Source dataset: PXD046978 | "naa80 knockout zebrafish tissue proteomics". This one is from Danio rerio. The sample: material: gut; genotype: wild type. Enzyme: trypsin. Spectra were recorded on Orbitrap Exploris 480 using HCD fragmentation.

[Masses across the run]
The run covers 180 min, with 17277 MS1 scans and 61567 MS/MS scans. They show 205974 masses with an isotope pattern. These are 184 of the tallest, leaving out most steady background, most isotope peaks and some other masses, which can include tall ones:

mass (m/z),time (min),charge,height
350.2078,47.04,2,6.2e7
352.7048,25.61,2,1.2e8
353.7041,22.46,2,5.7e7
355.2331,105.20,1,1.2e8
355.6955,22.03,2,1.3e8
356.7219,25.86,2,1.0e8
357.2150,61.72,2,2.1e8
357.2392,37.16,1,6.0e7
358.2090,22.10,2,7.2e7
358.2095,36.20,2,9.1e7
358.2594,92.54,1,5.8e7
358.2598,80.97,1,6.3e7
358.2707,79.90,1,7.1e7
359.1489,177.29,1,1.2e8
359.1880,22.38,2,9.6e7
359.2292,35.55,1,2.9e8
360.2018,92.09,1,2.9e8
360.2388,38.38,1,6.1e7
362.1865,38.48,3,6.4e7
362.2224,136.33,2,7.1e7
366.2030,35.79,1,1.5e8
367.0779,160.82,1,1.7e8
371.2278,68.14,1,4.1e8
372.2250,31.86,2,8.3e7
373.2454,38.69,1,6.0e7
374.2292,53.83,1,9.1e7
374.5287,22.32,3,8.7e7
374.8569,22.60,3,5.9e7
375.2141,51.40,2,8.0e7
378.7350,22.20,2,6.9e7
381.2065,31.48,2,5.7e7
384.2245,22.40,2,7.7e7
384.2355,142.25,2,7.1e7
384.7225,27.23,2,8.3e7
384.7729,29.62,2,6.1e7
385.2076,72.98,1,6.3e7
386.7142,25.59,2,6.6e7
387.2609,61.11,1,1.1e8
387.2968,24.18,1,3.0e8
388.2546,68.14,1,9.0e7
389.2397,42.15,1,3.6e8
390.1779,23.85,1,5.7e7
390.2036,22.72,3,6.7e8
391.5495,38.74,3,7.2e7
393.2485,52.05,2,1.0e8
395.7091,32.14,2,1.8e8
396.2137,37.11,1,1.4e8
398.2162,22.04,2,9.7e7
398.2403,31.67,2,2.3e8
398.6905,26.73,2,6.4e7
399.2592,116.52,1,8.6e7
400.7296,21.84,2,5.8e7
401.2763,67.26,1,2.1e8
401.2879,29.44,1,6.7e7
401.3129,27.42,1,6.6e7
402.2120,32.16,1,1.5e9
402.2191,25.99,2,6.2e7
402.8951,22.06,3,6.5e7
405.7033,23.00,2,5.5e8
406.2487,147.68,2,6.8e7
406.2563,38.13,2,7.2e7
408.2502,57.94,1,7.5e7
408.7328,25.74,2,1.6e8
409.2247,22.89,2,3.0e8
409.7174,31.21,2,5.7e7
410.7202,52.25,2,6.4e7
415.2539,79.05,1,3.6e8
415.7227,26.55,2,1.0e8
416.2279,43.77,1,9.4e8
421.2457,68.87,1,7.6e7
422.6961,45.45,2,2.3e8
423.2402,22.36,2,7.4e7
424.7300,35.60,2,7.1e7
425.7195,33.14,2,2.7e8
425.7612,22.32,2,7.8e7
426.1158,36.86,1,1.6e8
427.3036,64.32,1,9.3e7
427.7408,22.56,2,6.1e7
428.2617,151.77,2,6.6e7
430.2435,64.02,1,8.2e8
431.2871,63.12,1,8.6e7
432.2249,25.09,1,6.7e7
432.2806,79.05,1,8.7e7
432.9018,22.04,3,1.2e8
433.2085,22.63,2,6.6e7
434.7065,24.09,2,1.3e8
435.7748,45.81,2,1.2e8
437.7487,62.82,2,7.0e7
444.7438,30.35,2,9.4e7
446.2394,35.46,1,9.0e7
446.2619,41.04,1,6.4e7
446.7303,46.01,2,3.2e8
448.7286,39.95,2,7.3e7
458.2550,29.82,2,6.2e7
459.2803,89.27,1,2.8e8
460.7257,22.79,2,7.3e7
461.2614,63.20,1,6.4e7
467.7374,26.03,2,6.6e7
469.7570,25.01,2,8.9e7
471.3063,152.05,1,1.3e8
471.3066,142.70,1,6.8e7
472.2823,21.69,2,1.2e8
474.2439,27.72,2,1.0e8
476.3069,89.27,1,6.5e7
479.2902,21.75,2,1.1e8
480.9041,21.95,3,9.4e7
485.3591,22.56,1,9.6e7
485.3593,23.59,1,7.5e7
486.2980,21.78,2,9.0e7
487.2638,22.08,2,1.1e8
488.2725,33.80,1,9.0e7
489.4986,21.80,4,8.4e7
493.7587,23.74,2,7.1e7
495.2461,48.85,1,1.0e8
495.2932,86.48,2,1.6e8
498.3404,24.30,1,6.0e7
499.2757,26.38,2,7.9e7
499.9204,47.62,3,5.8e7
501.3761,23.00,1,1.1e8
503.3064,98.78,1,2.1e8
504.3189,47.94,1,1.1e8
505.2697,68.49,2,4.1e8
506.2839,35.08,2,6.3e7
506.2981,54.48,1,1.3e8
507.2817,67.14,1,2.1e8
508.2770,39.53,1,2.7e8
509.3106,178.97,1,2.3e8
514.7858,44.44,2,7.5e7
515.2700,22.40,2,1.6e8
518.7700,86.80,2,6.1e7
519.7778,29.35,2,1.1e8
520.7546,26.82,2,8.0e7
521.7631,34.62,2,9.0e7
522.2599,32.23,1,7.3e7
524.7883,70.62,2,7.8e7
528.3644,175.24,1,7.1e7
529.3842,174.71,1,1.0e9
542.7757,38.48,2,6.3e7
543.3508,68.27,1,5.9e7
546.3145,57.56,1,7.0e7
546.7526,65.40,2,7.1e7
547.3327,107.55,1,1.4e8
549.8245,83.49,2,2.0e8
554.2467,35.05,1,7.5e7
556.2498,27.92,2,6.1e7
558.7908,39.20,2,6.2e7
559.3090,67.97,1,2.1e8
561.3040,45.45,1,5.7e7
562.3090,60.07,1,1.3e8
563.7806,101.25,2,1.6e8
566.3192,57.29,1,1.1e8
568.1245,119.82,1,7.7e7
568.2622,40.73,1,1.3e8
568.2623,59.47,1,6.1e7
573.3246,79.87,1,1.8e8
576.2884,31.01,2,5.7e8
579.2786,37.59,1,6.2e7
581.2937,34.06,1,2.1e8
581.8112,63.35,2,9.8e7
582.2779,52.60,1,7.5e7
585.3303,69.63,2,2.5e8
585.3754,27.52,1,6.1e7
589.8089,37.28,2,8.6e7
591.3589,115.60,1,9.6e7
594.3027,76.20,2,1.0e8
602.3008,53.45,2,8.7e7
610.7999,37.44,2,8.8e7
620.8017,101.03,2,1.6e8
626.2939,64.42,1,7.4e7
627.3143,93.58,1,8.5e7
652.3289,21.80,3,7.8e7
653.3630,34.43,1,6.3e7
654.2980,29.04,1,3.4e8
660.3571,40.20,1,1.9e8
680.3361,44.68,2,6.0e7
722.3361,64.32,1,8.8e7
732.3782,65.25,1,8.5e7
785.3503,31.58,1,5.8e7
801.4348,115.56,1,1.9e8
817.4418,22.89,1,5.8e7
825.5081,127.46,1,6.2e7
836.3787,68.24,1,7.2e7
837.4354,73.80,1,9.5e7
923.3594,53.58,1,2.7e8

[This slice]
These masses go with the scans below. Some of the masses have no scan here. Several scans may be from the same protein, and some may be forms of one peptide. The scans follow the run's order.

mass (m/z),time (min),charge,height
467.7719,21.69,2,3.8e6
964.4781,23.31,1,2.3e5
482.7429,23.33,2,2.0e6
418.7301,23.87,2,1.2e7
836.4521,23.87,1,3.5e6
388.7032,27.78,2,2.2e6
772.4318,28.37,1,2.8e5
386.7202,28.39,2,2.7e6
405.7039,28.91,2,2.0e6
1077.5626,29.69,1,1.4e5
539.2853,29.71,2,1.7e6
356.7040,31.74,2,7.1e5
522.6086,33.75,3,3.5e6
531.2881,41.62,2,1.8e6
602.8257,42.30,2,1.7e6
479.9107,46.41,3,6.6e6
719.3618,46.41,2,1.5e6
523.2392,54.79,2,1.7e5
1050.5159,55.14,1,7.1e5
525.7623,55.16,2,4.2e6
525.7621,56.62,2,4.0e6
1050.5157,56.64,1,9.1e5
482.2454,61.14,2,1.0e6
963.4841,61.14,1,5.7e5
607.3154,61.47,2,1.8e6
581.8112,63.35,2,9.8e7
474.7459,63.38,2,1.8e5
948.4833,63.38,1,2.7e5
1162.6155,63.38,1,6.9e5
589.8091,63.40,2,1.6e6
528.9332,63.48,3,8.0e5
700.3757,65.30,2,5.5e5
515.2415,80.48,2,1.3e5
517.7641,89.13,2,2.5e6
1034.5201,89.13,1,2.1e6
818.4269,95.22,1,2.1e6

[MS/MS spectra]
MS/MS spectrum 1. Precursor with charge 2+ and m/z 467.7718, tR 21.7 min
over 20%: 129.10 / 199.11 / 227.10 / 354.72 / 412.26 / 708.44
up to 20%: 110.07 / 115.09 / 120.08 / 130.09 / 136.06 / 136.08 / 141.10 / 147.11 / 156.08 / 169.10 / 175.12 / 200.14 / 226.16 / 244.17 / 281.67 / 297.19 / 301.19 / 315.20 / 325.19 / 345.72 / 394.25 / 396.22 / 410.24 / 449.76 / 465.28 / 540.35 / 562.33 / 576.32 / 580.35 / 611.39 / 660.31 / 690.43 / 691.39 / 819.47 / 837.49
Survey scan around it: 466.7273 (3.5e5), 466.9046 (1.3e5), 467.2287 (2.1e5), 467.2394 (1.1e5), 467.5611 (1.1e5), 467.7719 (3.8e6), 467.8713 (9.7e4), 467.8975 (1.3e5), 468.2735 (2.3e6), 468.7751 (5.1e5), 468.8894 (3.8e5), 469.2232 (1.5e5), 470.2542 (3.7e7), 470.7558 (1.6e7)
Matched peaks: 147.11 is y1 | 244.17 is y2 | 315.20 is y3 | 412.26 is y4 | 540.35 is y5 | 611.39 is y6 | 708.44 is y7 | 354.72 is y7++ | 837.49 is y8 | 227.10 is b2 | 129.10 is y1-H2O | 130.09 is y1-NH3 | 226.16 is y2-H2O | 297.19 is y3-H2O | 394.25 is y4-H2O | 819.47 is y8-H2O | 410.24 is y8-H2O++ | 199.11 is a2 | 141.10 is int(PA-CO) | 169.10 is int(PA) | 200.14 is int(AK) | 465.28 is int(PAKPA) | 562.33 is int(PAKPAP)
Potential peptides:
- PEPAKPAPK (confidence 99%)
Source protein: Histone H2B (si:dkey-108k21.11, A0AB13A860)

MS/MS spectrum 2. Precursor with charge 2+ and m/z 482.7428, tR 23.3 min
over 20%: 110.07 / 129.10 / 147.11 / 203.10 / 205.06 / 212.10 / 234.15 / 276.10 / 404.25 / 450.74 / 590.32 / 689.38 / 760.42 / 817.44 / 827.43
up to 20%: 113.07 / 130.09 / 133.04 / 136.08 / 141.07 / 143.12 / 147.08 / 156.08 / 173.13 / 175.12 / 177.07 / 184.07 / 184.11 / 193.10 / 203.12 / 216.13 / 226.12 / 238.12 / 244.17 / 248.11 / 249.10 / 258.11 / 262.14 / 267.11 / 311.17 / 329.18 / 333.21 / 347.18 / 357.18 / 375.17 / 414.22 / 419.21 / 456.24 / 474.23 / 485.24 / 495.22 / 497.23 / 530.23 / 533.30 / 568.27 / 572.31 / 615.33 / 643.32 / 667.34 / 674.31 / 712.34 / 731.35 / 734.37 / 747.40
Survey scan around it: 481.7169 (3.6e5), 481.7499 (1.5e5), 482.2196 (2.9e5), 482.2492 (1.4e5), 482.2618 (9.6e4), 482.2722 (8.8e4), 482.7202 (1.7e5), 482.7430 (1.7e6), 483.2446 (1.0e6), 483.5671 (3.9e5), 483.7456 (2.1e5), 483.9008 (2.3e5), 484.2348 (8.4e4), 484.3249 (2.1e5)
Matched peaks: 147.11 is y1 | 234.15 is y2 | 333.21 is y3 | 404.25 is y4 | 533.30 is y5 | 590.32 is y6 | 689.38 is y7 | 760.42 is y8 | 817.44 is y9 | 205.06 is b2 | 276.10 is b3 | 375.17 is b4 | 731.35 is b8 | 129.10 is y1-H2O | 130.09 is y1-NH3 | 216.13 is y2-H2O | 572.31 is y6-H2O | 141.07 is b2-CH4SO | 212.10 is b3-CH4SO | 311.17 is b4-CH4SO | 497.23 is b6-CH4SO | 568.27 is b7-CH4SO | 667.34 is b8-CH4SO | 177.07 is a2 | 248.11 is a3 | 450.74 is p-CH4SO++ | 474.23 is p-NH3++ | 258.11 is int(GEA) | 357.18 is int(AVGE)
Potential peptides:
- M[Oxidation]GAVGEAVSK (confidence 99%)
Source protein: a variant or close relative of Hemoglobin subunit alpha (hbaa1, Q90487)

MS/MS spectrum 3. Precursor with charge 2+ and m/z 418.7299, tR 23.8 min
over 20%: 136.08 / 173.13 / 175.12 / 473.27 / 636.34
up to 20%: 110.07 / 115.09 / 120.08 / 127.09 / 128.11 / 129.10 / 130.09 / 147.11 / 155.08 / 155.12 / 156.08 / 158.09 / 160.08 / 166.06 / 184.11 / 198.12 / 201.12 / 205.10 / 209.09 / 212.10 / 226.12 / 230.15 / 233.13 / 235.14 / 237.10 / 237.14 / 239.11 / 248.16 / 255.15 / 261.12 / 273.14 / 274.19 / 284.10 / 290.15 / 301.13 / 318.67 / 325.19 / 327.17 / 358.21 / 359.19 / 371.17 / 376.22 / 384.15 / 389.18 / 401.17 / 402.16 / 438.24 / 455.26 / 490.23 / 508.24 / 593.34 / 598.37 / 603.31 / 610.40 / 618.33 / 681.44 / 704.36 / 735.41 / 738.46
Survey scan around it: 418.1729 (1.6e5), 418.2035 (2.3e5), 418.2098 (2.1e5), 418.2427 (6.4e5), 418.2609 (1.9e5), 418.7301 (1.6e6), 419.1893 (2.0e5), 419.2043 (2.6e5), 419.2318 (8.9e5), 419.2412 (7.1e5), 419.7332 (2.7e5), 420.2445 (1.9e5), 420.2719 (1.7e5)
Matched peaks: 147.11 is y1 | 248.16 is y2 | 376.22 is y3 | 473.27 is y4 | 237.14 is y4++ | 636.34 is y5 | 318.67 is y5++ | 735.41 is y6 | 201.12 is b2 | 129.10 is y1-H2O | 130.09 is y1-NH3 | 230.15 is y2-H2O | 358.21 is y3-H2O | 359.19 is y3-NH3 | 455.26 is y4-H2O | 618.33 is y5-H2O | 173.13 is a2 | 198.12 is int(PQ-CO) | 226.12 is int(PQ) | 233.13 is int(YP-CO) | 261.12 is int(YP) | 327.17 is int(PQT) | 389.18 is int(YPQ) | 490.23 is int(YPQT) | 136.08 is immonium Y
Potential peptides:
- TVYPQTK (confidence 99%)
Source protein: Hemoglobin subunit alpha (hbaa1, Q90487) (or a close relative)

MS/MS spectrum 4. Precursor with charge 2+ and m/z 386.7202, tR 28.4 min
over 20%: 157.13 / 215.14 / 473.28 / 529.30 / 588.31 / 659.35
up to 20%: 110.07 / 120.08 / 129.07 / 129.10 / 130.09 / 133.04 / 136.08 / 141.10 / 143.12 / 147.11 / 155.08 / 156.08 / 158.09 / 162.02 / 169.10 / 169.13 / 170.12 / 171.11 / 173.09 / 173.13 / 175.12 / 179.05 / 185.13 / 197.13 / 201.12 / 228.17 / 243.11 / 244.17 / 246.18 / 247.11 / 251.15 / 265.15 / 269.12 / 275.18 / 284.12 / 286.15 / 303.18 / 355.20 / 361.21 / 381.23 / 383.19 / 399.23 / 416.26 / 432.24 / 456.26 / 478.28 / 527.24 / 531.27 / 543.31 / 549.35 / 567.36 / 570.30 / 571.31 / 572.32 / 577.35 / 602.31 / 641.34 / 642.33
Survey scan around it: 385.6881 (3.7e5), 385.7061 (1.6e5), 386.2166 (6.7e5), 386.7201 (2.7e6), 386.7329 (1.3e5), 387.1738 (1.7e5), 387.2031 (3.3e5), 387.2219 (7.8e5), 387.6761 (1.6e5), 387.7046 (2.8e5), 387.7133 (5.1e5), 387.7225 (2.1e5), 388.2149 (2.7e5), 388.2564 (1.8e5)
Matched peaks: 175.12 is y1 | 303.18 is y2 | 416.26 is y3 | 473.28 is y4 | 588.31 is y5 | 659.35 is y6 | 185.13 is b2 | 158.09 is y1-NH3 | 286.15 is y2-NH3 | 399.23 is y3-NH3 | 456.26 is y4-NH3 | 570.30 is y5-H2O | 641.34 is y6-H2O | 157.13 is a2 | 143.12 is int(GL-CO) | 171.11 is int(GL)
Potential peptides:
- LADGLQR (confidence 99%)
Source protein: Junction plakoglobin a (jupa, Q9PVF7)

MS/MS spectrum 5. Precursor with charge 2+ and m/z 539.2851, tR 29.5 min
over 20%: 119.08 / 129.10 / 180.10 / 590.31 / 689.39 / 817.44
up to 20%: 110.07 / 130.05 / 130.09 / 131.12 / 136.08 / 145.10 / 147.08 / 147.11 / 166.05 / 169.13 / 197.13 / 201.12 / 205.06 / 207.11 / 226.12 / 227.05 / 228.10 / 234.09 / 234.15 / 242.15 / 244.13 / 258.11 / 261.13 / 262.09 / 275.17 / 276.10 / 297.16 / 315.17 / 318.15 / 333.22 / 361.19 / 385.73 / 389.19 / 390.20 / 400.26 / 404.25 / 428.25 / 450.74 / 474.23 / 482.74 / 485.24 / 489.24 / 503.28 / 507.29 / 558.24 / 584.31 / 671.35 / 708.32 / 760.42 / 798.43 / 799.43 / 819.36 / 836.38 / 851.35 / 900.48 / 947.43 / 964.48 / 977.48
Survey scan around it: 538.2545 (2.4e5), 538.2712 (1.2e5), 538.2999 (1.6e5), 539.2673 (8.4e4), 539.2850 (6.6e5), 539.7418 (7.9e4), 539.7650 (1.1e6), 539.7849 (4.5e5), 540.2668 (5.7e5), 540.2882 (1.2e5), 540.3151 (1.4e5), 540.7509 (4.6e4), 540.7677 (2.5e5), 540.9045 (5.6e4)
Relative to scan 2, the neutral mass is about 113.08 Da heavier. Shared peaks include scan 2's y1, y2, y3, y4, y6, y7, y8 and y9. Shifted by that mass: scan 2's b2 to 318.15 (b3 here), b3 to 389.19 (b4 here).
Matched peaks: 147.11 is y1 | 234.15 is y2 | 333.22 is y3 | 404.25 is y4 | 590.31 is y6 | 689.39 is y7 | 760.42 is y8 | 817.44 is y9 | 964.48 is y10 | 482.74 is y10++ | 261.13 is b2 | 318.15 is b3 | 389.19 is b4 | 129.10 is y1-H2O | 130.09 is y1-NH3 | 799.43 is y9-H2O | 900.48 is y10-CH4SO | 450.74 is y10-CH4SO++ | 474.23 is y10-NH3++ | 197.13 is b2-CH4SO | 361.19 is a4 | 507.29 is p-CH4SO++ | 205.06 is int(M[Oxidation]G) | 258.11 is int(GEA) | 276.10 is int(M[Oxidation]GA)
Potential peptides:
- IM[Oxidation]GAVGEAVSK (confidence 99%)
Source protein: a variant or close relative of Hemoglobin subunit alpha (hbaa1, Q90487)

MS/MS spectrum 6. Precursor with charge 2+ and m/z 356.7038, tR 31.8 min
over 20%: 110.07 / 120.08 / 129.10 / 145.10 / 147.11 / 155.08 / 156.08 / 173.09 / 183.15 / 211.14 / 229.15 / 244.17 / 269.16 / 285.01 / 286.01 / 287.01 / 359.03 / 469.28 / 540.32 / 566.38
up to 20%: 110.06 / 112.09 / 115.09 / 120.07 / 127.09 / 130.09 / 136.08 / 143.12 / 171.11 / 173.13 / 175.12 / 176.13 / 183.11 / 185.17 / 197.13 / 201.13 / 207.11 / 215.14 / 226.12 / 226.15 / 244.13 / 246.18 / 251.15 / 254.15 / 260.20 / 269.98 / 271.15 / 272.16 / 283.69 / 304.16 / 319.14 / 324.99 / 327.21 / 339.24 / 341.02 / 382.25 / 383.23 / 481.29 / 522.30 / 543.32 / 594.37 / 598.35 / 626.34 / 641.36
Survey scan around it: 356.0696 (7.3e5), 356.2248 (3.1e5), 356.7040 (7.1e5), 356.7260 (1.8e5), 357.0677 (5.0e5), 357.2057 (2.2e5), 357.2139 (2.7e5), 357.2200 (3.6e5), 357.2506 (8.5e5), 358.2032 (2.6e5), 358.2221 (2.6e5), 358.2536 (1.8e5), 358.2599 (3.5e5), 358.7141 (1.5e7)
Matched peaks: 156.08 is y1 | 269.16 is y2 | 382.25 is y3 | 469.28 is y4 | 540.32 is y5 | 641.36 is y6 | 173.09 is b2 | 244.13 is b3 | 251.15 is y2-H2O | 522.30 is y5-H2O | 155.08 is b2-H2O | 226.12 is b3-H2O | 145.10 is a2 | 254.15 is int(ASI-H2O) | 272.16 is int(ASI) | 110.07 is immonium H
Potential peptides:
- ATASILH (confidence 99%)
Source protein: Junction plakoglobin a (jupa, Q9PVF7)

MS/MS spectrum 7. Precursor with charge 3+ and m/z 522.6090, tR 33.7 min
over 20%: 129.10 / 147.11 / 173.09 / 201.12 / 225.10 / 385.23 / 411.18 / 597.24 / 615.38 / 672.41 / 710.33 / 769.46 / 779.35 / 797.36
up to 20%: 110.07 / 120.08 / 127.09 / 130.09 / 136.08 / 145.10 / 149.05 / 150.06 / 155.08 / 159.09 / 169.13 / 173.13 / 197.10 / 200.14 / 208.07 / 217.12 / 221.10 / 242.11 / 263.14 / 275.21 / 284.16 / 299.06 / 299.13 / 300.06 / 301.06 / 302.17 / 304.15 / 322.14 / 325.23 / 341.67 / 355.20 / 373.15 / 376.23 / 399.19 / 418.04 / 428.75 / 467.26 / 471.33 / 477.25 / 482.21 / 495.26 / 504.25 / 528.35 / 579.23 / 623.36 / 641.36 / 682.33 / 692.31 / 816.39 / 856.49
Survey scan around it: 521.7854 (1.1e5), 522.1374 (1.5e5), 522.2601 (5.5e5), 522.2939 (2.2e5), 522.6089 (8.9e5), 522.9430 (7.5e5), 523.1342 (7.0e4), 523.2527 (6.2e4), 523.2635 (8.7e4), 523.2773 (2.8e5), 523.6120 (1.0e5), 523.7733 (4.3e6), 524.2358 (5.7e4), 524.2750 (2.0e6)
Matched peaks: 147.11 is y1 | 275.21 is y2 | 471.33 is y4 | 528.35 is y5 | 615.38 is y6 | 672.41 is y7 | 769.46 is y8 | 385.23 is y8++ | 856.49 is y9 | 428.75 is y9++ | 225.10 is b2 | 411.18 is b3 | 482.21 is b4 | 597.24 is b5 | 710.33 is b6 | 797.36 is b7 | 399.19 is b7++ | 129.10 is y1-H2O | 130.09 is y1-NH3 | 376.23 is y8-H2O++ | 579.23 is b5-H2O | 692.31 is b6-H2O | 779.35 is b7-H2O | 197.10 is a2 | 682.33 is a6 | 127.09 is int(PG-CO) | 155.08 is int(PG) | 173.13 is int(LS-CO) | 201.12 is int(LS) | 242.11 is int(SPG) | 325.23 is int(PVK) | 355.20 is int(LSPG) | 373.15 is int(WAD) | 495.26 is int(PGSGPV) | 110.07 is immonium H | 159.09 is immonium W
Potential peptides:
- SHWADLSPGSGPVKK (confidence 99%)
Source protein: Hemoglobin subunit alpha (hbaa1, Q90487) (or a close relative)

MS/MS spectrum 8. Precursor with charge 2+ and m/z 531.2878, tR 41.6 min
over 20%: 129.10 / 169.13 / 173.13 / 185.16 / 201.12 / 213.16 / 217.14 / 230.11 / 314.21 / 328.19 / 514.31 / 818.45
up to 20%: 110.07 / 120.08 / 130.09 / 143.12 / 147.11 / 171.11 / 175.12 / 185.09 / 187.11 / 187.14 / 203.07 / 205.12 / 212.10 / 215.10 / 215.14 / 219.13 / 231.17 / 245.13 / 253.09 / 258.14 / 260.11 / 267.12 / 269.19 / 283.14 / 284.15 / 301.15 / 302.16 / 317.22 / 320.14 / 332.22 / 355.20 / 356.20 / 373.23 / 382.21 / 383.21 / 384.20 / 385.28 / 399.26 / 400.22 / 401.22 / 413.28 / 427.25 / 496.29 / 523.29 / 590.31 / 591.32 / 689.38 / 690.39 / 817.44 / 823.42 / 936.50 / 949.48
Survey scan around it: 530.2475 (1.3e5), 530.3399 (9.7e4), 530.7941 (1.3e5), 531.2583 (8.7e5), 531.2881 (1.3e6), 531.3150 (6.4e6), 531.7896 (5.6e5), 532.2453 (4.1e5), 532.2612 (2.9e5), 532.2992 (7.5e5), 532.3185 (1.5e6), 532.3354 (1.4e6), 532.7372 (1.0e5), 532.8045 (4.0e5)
Compared with scan 5, this peptide measures about 15.99 Da lighter. Shared peaks include scan 5's y1, y6, y7 and y9. Moved by the same mass: scan 5's b2 to 245.13, b3 to 302.16.
Matched peaks: 147.11 is y1 | 590.31 is y6 | 689.38 is y7 | 817.44 is y9 | 245.13 is b2 | 302.16 is b3 | 129.10 is y1-H2O | 130.09 is y1-NH3 | 258.14 is y5-H2O++ | 400.22 is y9-H2O++ | 284.15 is b3-H2O | 217.14 is a2
Potential peptides:
- IMGAVGEAVSK (confidence 60%)
Source protein: a variant or close relative of Hemoglobin subunit alpha (hbaa1, Q90487), if the peptide is right

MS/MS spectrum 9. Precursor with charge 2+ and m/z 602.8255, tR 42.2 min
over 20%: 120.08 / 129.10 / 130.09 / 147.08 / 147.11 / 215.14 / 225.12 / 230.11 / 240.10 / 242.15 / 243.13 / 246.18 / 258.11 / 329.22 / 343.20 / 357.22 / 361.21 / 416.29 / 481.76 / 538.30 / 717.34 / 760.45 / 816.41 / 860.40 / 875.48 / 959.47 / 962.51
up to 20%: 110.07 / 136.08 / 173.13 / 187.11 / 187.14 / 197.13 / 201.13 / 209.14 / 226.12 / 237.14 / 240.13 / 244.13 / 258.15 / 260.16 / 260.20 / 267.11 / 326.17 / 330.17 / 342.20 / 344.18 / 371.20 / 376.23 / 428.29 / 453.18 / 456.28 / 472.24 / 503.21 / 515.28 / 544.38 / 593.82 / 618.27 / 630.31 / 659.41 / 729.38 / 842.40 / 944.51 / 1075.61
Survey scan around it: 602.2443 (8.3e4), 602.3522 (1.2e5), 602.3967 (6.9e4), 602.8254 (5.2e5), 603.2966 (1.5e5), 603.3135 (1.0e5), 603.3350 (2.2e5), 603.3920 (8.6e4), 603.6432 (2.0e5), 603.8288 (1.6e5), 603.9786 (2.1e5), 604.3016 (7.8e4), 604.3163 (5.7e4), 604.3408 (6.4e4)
Matched peaks: 147.11 is y1 | 246.18 is y2 | 416.29 is y4 | 544.38 is y5 | 659.41 is y6 | 760.45 is y7 | 875.48 is y8 | 962.51 is y9 | 481.76 is y9++ | 538.30 is y10++ | 243.13 is b2 | 330.17 is b3 | 860.40 is b8 | 959.47 is b9 | 129.10 is y1-H2O | 130.09 is y1-NH3 | 944.51 is y9-H2O | 225.12 is b2-H2O | 842.40 is b8-H2O | 215.14 is a2 | 593.82 is p-H2O++ | 173.13 is int(LS-CO) | 201.13 is int(LS) | 244.13 is int(DK)
Potential peptides:
- [Acetyl]-SLSDTDKAVVK (confidence 99%)
Source protein: Hemoglobin subunit alpha (hbaa1, Q90487) (or a close relative)

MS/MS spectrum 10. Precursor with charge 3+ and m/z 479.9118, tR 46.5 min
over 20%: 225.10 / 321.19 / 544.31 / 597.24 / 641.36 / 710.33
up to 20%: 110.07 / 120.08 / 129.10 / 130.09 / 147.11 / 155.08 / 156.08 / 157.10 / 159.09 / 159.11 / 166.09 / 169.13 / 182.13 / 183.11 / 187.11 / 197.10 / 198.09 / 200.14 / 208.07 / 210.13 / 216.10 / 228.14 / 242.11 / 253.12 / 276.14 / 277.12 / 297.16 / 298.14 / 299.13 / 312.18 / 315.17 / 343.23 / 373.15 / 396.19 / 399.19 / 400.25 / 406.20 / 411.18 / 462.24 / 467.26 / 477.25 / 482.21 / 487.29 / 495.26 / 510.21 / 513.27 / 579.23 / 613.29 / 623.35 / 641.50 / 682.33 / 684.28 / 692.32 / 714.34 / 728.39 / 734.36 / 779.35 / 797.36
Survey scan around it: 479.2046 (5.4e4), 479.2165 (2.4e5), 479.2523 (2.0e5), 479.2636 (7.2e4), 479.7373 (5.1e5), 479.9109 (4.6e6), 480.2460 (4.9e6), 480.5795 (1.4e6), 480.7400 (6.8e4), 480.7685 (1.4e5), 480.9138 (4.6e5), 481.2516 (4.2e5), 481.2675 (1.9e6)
Relative to scan 7, this peptide measures about 128.09 Da lighter. Recurring here: that scan's b2, b3, b4, b5, b6, b7, b7++ and y1. Moved by the same mass: scan 7's y4 to 343.23 (y3 here), y5 to 400.25 (y4 here), y6 to 487.29 (y5 here), y7 to 544.31 (y6 here), y8 to 641.36 (y7 here).
Matched peaks: 147.11 is y1 | 343.23 is y3 | 400.25 is y4 | 487.29 is y5 | 544.31 is y6 | 641.36 is y7 | 321.19 is y7++ | 728.39 is y8 | 225.10 is b2 | 411.18 is b3 | 482.21 is b4 | 597.24 is b5 | 710.33 is b6 | 797.36 is b7 | 399.19 is b7++ | 129.10 is y1-H2O | 130.09 is y1-NH3 | 623.35 is y7-H2O | 312.18 is y7-H2O++ | 579.23 is b5-H2O | 692.32 is b6-H2O | 779.35 is b7-H2O | 197.10 is a2 | 682.33 is a6 | 155.08 is int(PG) | 242.11 is int(SPG) | 299.13 is int(PGSG) | 373.15 is int(WAD) | 396.19 is int(PGSGP) | 495.26 is int(PGSGPV) | 110.07 is immonium H | 159.09 is immonium W
Potential peptides:
- SHWADLSPGSGPVK (confidence 99%)
Source protein: Hemoglobin subunit alpha (hbaa1, Q90487) (or a close relative)

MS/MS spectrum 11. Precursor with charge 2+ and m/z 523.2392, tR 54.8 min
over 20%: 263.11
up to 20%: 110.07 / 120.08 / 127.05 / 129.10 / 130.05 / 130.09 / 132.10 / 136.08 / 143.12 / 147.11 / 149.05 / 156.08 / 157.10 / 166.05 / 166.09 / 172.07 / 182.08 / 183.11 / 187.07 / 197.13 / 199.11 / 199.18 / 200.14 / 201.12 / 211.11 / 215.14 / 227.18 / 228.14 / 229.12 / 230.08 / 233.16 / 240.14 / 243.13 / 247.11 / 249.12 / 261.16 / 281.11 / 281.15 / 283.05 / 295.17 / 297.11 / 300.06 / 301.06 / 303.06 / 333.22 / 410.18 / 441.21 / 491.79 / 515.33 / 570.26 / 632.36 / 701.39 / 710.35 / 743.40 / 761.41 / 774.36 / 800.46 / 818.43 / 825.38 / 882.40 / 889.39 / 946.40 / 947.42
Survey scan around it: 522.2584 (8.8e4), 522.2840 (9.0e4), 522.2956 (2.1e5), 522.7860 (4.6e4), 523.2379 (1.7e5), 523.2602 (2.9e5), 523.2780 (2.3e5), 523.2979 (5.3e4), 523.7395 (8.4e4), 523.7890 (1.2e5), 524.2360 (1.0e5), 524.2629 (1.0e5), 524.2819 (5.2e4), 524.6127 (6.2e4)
Matched peaks: 147.11 is y1 | 441.21 is y3 | 570.26 is y4 | 774.36 is y6 | 889.39 is y7 | 946.40 is y8 | 157.10 is b2 | 130.09 is y1-NH3 | 710.35 is y6-CH4SO | 825.38 is y7-CH4SO | 882.40 is y8-CH4SO | 129.10 is a2 | 120.08 is immonium F
Potential peptides:
- VGDGFEFM[Oxidation]K (confidence 80%)
Source protein: Spermidine synthase (srm, Q7SY20), if the peptide is right

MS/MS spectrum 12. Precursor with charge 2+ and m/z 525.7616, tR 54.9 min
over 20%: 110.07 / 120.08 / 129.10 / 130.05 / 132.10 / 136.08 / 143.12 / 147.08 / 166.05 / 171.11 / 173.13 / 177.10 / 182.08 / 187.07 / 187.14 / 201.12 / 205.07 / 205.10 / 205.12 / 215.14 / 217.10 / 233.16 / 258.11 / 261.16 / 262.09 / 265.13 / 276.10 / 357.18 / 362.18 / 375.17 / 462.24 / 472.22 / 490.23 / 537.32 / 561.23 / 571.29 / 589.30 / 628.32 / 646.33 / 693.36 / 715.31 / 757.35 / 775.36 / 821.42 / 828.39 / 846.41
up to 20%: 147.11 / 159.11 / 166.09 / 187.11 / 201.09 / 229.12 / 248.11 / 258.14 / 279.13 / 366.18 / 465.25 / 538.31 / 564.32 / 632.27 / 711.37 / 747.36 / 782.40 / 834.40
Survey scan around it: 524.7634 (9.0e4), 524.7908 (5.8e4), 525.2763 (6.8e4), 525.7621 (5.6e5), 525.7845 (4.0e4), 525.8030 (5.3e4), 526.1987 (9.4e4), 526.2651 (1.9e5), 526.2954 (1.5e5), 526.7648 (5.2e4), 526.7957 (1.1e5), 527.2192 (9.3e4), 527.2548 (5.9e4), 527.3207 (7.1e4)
Matched peaks: 205.12 is y2 | 215.14 is b2 | 362.18 is b3 | 490.23 is b5 | 589.30 is b6 | 646.33 is b7 | 775.36 is b8 | 846.41 is b9 | 187.11 is y2-H2O | 258.14 is y3-H2O | 472.22 is b5-H2O | 571.29 is b6-H2O | 628.32 is b7-H2O | 711.37 is b8-CH4SO | 757.35 is b8-H2O | 782.40 is b9-CH4SO | 828.39 is b9-H2O | 187.14 is a2 | 462.24 is a5 | 258.11 is int(GEA) | 276.10 is int(M[Oxidation]GA) | 357.18 is int(AVGE) | 375.17 is int(M[Oxidation]GAV)
Potential peptides:
- TIM[Oxidation]GAVGEAVS (confidence 99%)
Source protein: a variant or close relative of Hemoglobin subunit alpha (hbaa1, Q90487)

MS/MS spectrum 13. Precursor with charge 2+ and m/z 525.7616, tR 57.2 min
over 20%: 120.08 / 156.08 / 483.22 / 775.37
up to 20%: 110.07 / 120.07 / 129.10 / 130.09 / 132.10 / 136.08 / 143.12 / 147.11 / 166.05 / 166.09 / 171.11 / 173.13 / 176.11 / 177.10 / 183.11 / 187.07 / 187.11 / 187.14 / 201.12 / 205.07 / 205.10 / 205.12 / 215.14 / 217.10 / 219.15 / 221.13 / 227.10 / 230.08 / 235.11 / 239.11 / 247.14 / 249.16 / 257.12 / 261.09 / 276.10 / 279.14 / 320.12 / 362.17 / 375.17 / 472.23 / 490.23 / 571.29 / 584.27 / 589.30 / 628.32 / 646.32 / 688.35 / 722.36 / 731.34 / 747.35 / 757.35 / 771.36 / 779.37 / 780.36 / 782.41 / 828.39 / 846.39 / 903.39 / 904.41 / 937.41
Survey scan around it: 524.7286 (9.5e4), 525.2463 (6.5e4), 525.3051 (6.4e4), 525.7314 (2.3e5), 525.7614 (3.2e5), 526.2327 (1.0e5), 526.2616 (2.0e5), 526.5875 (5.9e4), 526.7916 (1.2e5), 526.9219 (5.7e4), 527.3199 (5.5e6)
The same precursor as scan 12, but 2 min later. Recurring here: that scan's b2, b3, b5, b6, b7, b8, b9 and y2.
Matched peaks: 205.12 is y2 | 215.14 is b2 | 362.17 is b3 | 490.23 is b5 | 589.30 is b6 | 646.32 is b7 | 775.37 is b8 | 846.39 is b9 | 187.11 is y2-H2O | 472.23 is b5-H2O | 571.29 is b6-H2O | 628.32 is b7-H2O | 757.35 is b8-H2O | 782.41 is b9-CH4SO | 828.39 is b9-H2O | 187.14 is a2 | 276.10 is int(M[Oxidation]GA) | 375.17 is int(M[Oxidation]GAV)
Potential peptides:
- TIM[Oxidation]GAVGEAVS (confidence 99%)
Source protein: a variant or close relative of Hemoglobin subunit alpha (hbaa1, Q90487)

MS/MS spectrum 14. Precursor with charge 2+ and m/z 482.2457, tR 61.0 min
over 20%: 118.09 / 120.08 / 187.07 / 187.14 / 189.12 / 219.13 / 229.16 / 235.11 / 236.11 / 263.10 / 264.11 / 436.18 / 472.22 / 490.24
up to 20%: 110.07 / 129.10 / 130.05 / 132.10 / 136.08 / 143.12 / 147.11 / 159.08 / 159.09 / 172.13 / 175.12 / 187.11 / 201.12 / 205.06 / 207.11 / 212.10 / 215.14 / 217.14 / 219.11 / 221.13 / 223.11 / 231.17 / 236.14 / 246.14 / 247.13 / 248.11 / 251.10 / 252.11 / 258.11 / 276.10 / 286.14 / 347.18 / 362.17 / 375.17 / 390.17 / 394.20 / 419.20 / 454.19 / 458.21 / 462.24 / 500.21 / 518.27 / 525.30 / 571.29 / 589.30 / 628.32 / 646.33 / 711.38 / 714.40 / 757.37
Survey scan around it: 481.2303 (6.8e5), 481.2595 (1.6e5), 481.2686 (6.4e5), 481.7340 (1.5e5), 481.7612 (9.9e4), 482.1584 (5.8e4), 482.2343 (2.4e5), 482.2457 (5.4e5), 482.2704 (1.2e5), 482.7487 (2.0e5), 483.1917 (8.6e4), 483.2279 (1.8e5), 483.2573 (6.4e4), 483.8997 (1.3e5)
Compared with scan 12, this peptide measures about 87.03 Da lighter. The peaks in common include scan 12's b2, b3, b5, b6 and b7. Shifted by that mass: scan 12's y2 to 118.09 (y1 here).
Matched peaks: 118.09 is y1 | 189.12 is y2 | 215.14 is b2 | 362.17 is b3 | 419.20 is b4 | 490.24 is b5 | 589.30 is b6 | 646.33 is b7 | 472.22 is b5-H2O | 525.30 is b6-CH4SO | 571.29 is b6-H2O | 628.32 is b7-H2O | 187.14 is a2 | 462.24 is a5 | 258.11 is int(GEA) | 276.10 is int(M[Oxidation]GA) | 286.14 is int(VGE) | 375.17 is int(M[Oxidation]GAV)
Potential peptides:
- TIM[Oxidation]GAVGEAV (confidence 99%)
Source protein: a variant or close relative of Hemoglobin subunit alpha (hbaa1, Q90487)

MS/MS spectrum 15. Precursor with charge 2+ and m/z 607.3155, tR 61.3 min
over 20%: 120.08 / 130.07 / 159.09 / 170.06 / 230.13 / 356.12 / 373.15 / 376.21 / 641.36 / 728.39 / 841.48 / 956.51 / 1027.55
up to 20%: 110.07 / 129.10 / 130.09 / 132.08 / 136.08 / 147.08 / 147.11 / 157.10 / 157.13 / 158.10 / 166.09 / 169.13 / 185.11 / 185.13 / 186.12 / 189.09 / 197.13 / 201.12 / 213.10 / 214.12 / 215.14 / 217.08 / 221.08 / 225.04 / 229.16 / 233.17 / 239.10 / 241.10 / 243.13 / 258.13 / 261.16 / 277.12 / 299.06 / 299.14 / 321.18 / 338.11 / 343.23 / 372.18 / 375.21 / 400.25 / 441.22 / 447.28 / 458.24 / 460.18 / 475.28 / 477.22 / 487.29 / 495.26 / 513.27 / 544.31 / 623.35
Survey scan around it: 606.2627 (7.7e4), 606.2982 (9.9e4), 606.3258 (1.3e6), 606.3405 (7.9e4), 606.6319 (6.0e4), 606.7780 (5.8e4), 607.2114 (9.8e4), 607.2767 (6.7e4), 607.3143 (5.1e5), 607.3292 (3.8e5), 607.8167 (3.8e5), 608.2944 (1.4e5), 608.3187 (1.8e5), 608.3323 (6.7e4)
Relative to scan 10, the neutral mass is about 224.10 Da lighter. The peaks in common include that scan's y1, y3, y4, y5, y6, y7, y7++ and y8. Shifted by that mass: that scan's b5 to 373.15 (b3 here).
Matched peaks: 147.11 is y1 | 343.23 is y3 | 400.25 is y4 | 487.29 is y5 | 544.31 is y6 | 641.36 is y7 | 321.18 is y7++ | 728.39 is y8 | 841.48 is y9 | 956.51 is y10 | 1027.55 is y11 | 258.13 is b2 | 373.15 is b3 | 129.10 is y1-H2O | 130.09 is y1-NH3 | 229.16 is y2-NH3 | 623.35 is y7-H2O | 230.13 is a2 | 169.13 is int(PV-CO) | 197.13 is int(PV) | 201.12 is int(LS) | 299.14 is int(PGSG) | 495.26 is int(PGSGPV) | 159.09 is immonium W
Potential peptides:
- WADLSPGSGPVK (confidence 99%)
Source protein: Hemoglobin subunit alpha (hbaa1, Q90487) (or a close relative)

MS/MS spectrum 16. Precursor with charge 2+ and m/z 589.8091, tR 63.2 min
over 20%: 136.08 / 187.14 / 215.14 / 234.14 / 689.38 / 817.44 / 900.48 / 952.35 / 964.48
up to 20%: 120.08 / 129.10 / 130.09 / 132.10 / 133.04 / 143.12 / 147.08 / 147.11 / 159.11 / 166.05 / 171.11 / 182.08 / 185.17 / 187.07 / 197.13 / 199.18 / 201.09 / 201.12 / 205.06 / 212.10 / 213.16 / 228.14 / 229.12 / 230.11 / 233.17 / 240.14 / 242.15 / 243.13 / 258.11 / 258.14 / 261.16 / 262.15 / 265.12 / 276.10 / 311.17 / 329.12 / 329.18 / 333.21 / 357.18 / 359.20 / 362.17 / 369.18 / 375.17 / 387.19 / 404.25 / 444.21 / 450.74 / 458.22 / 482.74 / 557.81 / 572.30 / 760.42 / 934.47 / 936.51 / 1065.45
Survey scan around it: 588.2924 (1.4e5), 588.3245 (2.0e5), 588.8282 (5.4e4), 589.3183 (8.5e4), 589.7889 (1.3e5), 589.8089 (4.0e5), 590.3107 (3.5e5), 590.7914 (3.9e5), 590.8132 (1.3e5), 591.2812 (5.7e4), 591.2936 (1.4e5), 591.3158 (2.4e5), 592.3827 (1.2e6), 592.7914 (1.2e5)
Relative to scan 5, the neutral mass is about 101.05 Da heavier. The peaks in common include that scan's y2, y3, y4, y7, y8, y9, y10 and y10++. Moved by the same mass: that scan's b2 to 362.17 (b3 here).
Matched peaks: 147.11 is y1 | 234.14 is y2 | 333.21 is y3 | 404.25 is y4 | 689.38 is y7 | 760.42 is y8 | 817.44 is y9 | 964.48 is y10 | 482.74 is y10++ | 215.14 is b2 | 362.17 is b3 | 129.10 is y1-H2O | 130.09 is y1-NH3 | 572.30 is y6-H2O | 900.48 is y10-CH4SO | 450.74 is y10-CH4SO++ | 197.13 is b2-H2O | 187.14 is a2 | 557.81 is p-CH4SO++ | 143.12 is int(AV-CO) | 171.11 is int(AV) | 187.07 is int(GE) | 201.09 is int(EA) | 205.06 is int(M[Oxidation]G) | 228.14 is int(GAV) | 240.14 is int(AVS-H2O) | 258.11 is int(GEA) | 258.14 is int(AVS) | 276.10 is int(M[Oxidation]GA) | 357.18 is int(AVGE) | 375.17 is int(M[Oxidation]GAV) | 387.19 is int(EAVS)
Potential peptides:
- TIM[Oxidation]GAVGEAVSK (confidence 99%)
Source protein: a variant or close relative of Hemoglobin subunit alpha (hbaa1, Q90487)

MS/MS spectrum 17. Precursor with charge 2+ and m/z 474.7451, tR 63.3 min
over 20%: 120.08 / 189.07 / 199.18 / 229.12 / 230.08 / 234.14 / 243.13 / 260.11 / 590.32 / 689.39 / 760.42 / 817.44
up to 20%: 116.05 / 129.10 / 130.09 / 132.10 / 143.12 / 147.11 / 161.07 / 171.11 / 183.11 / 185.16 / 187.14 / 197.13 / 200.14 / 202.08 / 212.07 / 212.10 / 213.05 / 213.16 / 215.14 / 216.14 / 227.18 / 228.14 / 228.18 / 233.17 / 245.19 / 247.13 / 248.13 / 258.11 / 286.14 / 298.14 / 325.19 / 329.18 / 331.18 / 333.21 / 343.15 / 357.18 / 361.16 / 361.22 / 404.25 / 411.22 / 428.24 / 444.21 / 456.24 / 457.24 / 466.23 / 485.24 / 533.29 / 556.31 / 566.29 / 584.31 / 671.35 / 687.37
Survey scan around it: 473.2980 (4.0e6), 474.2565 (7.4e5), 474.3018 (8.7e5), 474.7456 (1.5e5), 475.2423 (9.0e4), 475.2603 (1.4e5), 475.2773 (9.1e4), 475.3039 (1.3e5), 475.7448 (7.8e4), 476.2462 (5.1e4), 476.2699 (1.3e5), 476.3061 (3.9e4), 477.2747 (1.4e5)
Compared with scan 2, the neutral mass is about 16.00 Da lighter. Recurring here: scan 2's y2, y3, y4, y5, y6, y7, y8 and y9. Shifted by that mass: that scan's b2 to 189.07, b3 to 260.11.
Matched peaks: 147.11 is y1 | 234.14 is y2 | 333.21 is y3 | 404.25 is y4 | 533.29 is y5 | 590.32 is y6 | 689.39 is y7 | 760.42 is y8 | 817.44 is y9 | 189.07 is b2 | 260.11 is b3 | 129.10 is y1-H2O | 130.09 is y1-NH3 | 216.14 is y2-H2O | 161.07 is a2 | 466.23 is p-NH3++ | 143.12 is int(AV-CO) | 171.11 is int(AV) | 228.14 is int(GAV) | 258.11 is int(GEA) | 286.14 is int(VGE) | 357.18 is int(AVGE)
Potential peptides:
- MGAVGEAVSK (confidence 99%)
Source protein: a variant or close relative of Hemoglobin subunit alpha (hbaa1, Q90487)

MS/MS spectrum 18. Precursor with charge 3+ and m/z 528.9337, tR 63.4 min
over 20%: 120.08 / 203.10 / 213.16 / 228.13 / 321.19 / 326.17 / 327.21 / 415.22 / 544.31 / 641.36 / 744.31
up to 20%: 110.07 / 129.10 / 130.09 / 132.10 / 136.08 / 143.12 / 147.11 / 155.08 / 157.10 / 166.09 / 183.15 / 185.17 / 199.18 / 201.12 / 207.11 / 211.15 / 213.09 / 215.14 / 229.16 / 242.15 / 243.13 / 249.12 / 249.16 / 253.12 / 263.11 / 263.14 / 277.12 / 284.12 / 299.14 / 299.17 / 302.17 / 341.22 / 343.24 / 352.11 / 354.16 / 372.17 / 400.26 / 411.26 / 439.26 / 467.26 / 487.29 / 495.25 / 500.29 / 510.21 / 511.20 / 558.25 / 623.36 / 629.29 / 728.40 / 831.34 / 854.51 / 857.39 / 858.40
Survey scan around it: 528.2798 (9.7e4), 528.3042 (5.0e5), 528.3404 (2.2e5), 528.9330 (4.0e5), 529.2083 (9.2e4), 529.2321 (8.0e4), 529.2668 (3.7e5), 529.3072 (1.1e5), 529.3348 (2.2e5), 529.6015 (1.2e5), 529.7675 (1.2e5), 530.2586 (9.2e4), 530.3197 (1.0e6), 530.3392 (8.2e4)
Compared with scan 10, this peptide measures about 147.07 Da heavier. Recurring here: that scan's y1, y3, y4, y5, y6, y7, y7++ and y8. Shifted by that mass: scan 10's b2 to 372.17 (b3 here), b3 to 558.25 (b4 here), b4 to 629.29 (b5 here), b5 to 744.31 (b6 here), b6 to 857.39 (b7 here).
Matched peaks: 147.11 is y1 | 343.24 is y3 | 400.26 is y4 | 487.29 is y5 | 544.31 is y6 | 641.36 is y7 | 321.19 is y7++ | 728.40 is y8 | 372.17 is b3 | 558.25 is b4 | 629.29 is b5 | 744.31 is b6 | 857.39 is b7 | 129.10 is y1-H2O | 130.09 is y1-NH3 | 229.16 is y2-NH3 | 623.36 is y7-H2O | 354.16 is b3-H2O | 207.11 is a2 | 155.08 is int(PG) | 201.12 is int(LS) | 299.14 is int(PGSG) | 510.21 is int(HWAD) | 110.07 is immonium H | 120.08 is immonium F
Potential peptides:
- FSHWADLSPGSGPVK (confidence 99%)
Source protein: Hemoglobin subunit alpha (hbaa1, Q90487) (or a close relative)

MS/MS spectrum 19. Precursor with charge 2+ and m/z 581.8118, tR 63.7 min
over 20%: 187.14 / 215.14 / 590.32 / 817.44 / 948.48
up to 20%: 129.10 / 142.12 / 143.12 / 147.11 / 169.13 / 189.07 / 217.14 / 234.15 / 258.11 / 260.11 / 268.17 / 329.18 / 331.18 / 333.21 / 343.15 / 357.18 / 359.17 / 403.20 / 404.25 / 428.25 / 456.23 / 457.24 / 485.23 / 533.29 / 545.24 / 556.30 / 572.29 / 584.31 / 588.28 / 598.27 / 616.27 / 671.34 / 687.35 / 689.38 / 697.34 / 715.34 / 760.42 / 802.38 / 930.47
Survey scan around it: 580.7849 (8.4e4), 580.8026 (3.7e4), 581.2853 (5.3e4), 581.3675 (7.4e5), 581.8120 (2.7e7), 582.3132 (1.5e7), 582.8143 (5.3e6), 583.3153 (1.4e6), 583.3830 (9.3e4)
Relative to scan 16, the neutral mass is about 15.99 Da lighter. The peaks in common include scan 16's b2, y1, y2, y3, y4, y7, y8 and y9. Moved by the same mass: scan 16's y10 to 948.48.
Matched peaks: 147.11 is y1 | 234.15 is y2 | 333.21 is y3 | 404.25 is y4 | 533.29 is y5 | 590.32 is y6 | 689.38 is y7 | 760.42 is y8 | 817.44 is y9 | 948.48 is y10 | 215.14 is b2 | 403.20 is b4 | 129.10 is y1-H2O | 930.47 is y10-H2O | 456.23 is b5-H2O | 187.14 is a2 | 189.07 is int(MG) | 258.11 is int(GEA) | 260.11 is int(MGA) | 357.18 is int(AVGE) | 359.17 is int(MGAV)
Potential peptides:
- TIMGAVGEAVSK (confidence 99%)
Source protein: a variant or close relative of Hemoglobin subunit alpha (hbaa1, Q90487)

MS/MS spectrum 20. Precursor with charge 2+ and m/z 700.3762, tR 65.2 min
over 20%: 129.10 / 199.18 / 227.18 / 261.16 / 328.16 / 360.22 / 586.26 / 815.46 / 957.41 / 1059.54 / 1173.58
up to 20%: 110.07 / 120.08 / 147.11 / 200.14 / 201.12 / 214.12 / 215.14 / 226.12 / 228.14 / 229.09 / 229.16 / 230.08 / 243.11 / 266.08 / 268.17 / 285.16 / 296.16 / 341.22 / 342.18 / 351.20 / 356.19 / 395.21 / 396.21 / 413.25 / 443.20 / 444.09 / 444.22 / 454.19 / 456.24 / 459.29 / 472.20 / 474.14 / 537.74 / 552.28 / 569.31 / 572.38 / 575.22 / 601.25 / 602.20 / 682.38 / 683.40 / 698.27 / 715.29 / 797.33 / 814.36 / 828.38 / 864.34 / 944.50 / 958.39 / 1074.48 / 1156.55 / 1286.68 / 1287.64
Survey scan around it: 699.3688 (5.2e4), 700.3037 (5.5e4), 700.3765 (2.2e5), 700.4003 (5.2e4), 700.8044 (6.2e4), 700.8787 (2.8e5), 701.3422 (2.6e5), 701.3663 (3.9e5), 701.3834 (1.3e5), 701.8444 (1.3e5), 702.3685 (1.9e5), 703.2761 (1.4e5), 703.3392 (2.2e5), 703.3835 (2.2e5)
Matched peaks: 147.11 is y1 | 261.16 is y2 | 360.22 is y3 | 459.29 is y4 | 572.38 is y5 | 815.46 is y7 | 944.50 is y8 | 1059.54 is y9 | 1173.58 is y10 | 1286.68 is y11 | 227.18 is b2 | 341.22 is b3 | 456.24 is b4 | 828.38 is b7 | 129.10 is y1-H2O | 683.40 is y6-NH3 | 1156.55 is y10-NH3 | 199.18 is a2 | 200.14 is int(LN-CO) | 214.12 is int(VN) | 228.14 is int(LN) | 230.08 is int(ND) | 472.20 is int(LNDE)
Potential peptides:
- LLNDEDQLVVNK (confidence 99%)
Source protein: Junction plakoglobin a (jupa, Q9PVF7)

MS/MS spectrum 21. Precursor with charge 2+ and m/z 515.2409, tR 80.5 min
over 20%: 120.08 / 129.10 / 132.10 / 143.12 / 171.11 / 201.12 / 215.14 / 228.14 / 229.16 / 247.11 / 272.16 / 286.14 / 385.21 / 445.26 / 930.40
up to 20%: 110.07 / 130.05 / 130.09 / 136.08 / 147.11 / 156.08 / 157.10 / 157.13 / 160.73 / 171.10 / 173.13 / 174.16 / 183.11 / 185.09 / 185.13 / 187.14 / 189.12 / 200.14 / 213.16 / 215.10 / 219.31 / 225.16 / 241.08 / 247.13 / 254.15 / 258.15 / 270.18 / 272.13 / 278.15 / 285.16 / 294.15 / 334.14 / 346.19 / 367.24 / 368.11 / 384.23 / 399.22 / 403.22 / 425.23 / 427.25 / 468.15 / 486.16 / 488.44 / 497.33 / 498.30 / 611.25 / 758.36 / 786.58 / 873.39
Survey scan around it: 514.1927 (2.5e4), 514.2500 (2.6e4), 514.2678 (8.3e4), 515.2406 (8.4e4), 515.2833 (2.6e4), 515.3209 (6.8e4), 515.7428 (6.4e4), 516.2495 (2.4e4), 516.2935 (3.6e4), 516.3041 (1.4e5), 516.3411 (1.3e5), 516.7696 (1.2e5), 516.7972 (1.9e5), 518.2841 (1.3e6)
Matched peaks: 147.11 is y1 | 278.15 is y2 | 425.23 is y3 | 758.36 is y6 | 873.39 is y7 | 930.40 is y8 | 157.10 is b2 | 272.13 is b3 | 130.09 is y1-NH3 | 129.10 is a2 | 334.14 is int(GFE) | 120.08 is immonium F
Potential peptides:
- VGDGFEFMK (confidence 99%)
Source protein: Spermidine synthase (srm, Q7SY20)

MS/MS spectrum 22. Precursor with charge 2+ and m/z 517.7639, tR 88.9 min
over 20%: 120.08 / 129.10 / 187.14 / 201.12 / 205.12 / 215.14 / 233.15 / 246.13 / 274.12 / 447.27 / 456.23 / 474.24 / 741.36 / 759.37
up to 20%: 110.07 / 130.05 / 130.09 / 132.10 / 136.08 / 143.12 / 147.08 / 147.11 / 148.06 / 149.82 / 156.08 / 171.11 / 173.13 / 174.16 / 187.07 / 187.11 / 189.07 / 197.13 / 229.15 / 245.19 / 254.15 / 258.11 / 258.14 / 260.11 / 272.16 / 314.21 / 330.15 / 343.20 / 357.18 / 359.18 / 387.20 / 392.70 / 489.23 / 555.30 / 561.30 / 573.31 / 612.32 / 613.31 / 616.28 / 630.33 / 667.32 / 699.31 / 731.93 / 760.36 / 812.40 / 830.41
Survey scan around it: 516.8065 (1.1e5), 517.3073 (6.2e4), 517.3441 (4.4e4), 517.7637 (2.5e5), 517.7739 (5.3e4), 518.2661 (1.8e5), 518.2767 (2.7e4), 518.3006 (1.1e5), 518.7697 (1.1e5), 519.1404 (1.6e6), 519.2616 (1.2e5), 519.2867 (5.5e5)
Relative to scan 12, this peptide measures about 16.00 Da lighter. Shared peaks include that scan's b2 and y2. Moved by the same mass: scan 12's b5 to 474.24, b6 to 573.31, b7 to 630.33, b8 to 759.37, b9 to 830.41.
Matched peaks: 205.12 is y2 | 215.14 is b2 | 474.24 is b5 | 573.31 is b6 | 630.33 is b7 | 759.37 is b8 | 830.41 is b9 | 187.11 is y2-H2O | 197.13 is b2-H2O | 456.23 is b5-H2O | 555.30 is b6-H2O | 612.32 is b7-H2O | 741.36 is b8-H2O | 812.40 is b9-H2O | 187.14 is a2 | 258.11 is int(GEA) | 260.11 is int(MGA) | 357.18 is int(AVGE) | 359.18 is int(MGAV)
Potential peptides:
- TIMGAVGEAVS (confidence 99%)
Source protein: a variant or close relative of Hemoglobin subunit alpha (hbaa1, Q90487)

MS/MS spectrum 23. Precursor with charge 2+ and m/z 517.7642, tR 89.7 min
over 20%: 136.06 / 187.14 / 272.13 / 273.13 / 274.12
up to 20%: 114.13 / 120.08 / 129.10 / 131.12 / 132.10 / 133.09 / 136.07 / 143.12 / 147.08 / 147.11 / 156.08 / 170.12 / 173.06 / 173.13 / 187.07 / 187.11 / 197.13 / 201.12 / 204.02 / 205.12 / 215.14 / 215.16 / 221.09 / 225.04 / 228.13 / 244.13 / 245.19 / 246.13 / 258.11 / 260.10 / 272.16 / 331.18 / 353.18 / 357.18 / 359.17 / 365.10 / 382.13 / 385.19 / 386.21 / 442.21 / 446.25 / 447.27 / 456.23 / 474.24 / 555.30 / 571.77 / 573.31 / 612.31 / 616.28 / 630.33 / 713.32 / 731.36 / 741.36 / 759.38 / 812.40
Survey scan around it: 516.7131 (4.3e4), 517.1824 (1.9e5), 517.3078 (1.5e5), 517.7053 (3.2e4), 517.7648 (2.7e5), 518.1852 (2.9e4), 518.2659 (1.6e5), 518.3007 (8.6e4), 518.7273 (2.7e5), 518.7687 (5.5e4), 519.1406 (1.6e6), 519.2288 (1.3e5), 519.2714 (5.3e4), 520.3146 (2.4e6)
Same precursor as scan 22. Shared peaks include scan 22's b2, b5, b6, b7, b8 and y2.
Matched peaks: 205.12 is y2 | 215.14 is b2 | 474.24 is b5 | 573.31 is b6 | 630.33 is b7 | 759.38 is b8 | 187.11 is y2-H2O | 197.13 is b2-H2O | 385.19 is b4-H2O | 456.23 is b5-H2O | 555.30 is b6-H2O | 612.31 is b7-H2O | 741.36 is b8-H2O | 812.40 is b9-H2O | 187.14 is a2 | 446.25 is a5 | 258.11 is int(GEA) | 260.10 is int(MGA) | 357.18 is int(AVGE) | 359.17 is int(MGAV)
Potential peptides:
- TIMGAVGEAVS (confidence 99%)
Source protein: a variant or close relative of Hemoglobin subunit alpha (hbaa1, Q90487)

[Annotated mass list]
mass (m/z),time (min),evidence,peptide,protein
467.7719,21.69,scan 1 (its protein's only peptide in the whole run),PEPAKPAPK,si:dkey-108k21.11 (rests on one peptide)
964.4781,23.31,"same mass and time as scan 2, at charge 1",M[Oxidation]GAVGEAVSK,a variant or close relative of hbaa1
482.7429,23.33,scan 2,M[Oxidation]GAVGEAVSK,a variant or close relative of hbaa1
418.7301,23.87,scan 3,TVYPQTK,hbaa1 (or a close relative)
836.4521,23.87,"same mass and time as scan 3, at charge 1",TVYPQTK,hbaa1 (or a close relative)
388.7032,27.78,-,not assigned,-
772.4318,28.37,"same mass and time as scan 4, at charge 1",LADGLQR,jupa
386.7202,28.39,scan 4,LADGLQR,jupa
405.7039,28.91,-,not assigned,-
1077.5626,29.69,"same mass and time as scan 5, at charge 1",IM[Oxidation]GAVGEAVSK,a variant or close relative of hbaa1
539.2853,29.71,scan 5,IM[Oxidation]GAVGEAVSK,a variant or close relative of hbaa1
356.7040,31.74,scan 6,ATASILH,jupa
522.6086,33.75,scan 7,SHWADLSPGSGPVKK,hbaa1 (or a close relative)
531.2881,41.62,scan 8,IMGAVGEAVSK (uncertain),"a variant or close relative of hbaa1, if the peptide is right"
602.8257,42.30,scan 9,[Acetyl]-SLSDTDKAVVK,hbaa1 (or a close relative)
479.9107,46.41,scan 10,SHWADLSPGSGPVK,hbaa1 (or a close relative)
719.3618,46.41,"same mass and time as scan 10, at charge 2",SHWADLSPGSGPVK,hbaa1 (or a close relative)
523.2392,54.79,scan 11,VGDGFEFM[Oxidation]K (uncertain),"srm, if the peptide is right"
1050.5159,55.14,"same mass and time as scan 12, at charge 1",TIM[Oxidation]GAVGEAVS,a variant or close relative of hbaa1
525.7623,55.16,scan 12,TIM[Oxidation]GAVGEAVS,a variant or close relative of hbaa1
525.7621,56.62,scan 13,TIM[Oxidation]GAVGEAVS,a variant or close relative of hbaa1
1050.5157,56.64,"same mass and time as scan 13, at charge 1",TIM[Oxidation]GAVGEAVS,a variant or close relative of hbaa1
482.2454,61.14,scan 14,TIM[Oxidation]GAVGEAV,a variant or close relative of hbaa1
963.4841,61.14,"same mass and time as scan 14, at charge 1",TIM[Oxidation]GAVGEAV,a variant or close relative of hbaa1
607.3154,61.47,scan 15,WADLSPGSGPVK,hbaa1 (or a close relative)
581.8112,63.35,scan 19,TIMGAVGEAVSK,a variant or close relative of hbaa1
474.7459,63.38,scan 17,MGAVGEAVSK,a variant or close relative of hbaa1
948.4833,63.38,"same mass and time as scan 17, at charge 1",MGAVGEAVSK,a variant or close relative of hbaa1
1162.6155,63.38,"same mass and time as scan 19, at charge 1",TIMGAVGEAVSK,a variant or close relative of hbaa1
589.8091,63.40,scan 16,TIM[Oxidation]GAVGEAVSK,a variant or close relative of hbaa1
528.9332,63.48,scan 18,FSHWADLSPGSGPVK,hbaa1 (or a close relative)
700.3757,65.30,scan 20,LLNDEDQLVVNK,jupa
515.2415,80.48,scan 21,VGDGFEFMK,srm
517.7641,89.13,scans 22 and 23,TIMGAVGEAVS,a variant or close relative of hbaa1
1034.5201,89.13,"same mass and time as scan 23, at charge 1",TIMGAVGEAVS,a variant or close relative of hbaa1
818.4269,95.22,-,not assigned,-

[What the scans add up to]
- Scans 2, 3, 5, 7, 9, 10, 12, 13, 14, 15, 16, 17, 18, 19, 22 and 23: 11 peptides of Hemoglobin subunit alpha (hbaa1, Q90487) or of its close relatives. Scan 8 may belong here too.
- Scans 4, 6 and 20: 3 peptides of Junction plakoglobin a (jupa, Q9PVF7). These scans cover residues 139-150, 193-199 and 255-261 of its 729 residues.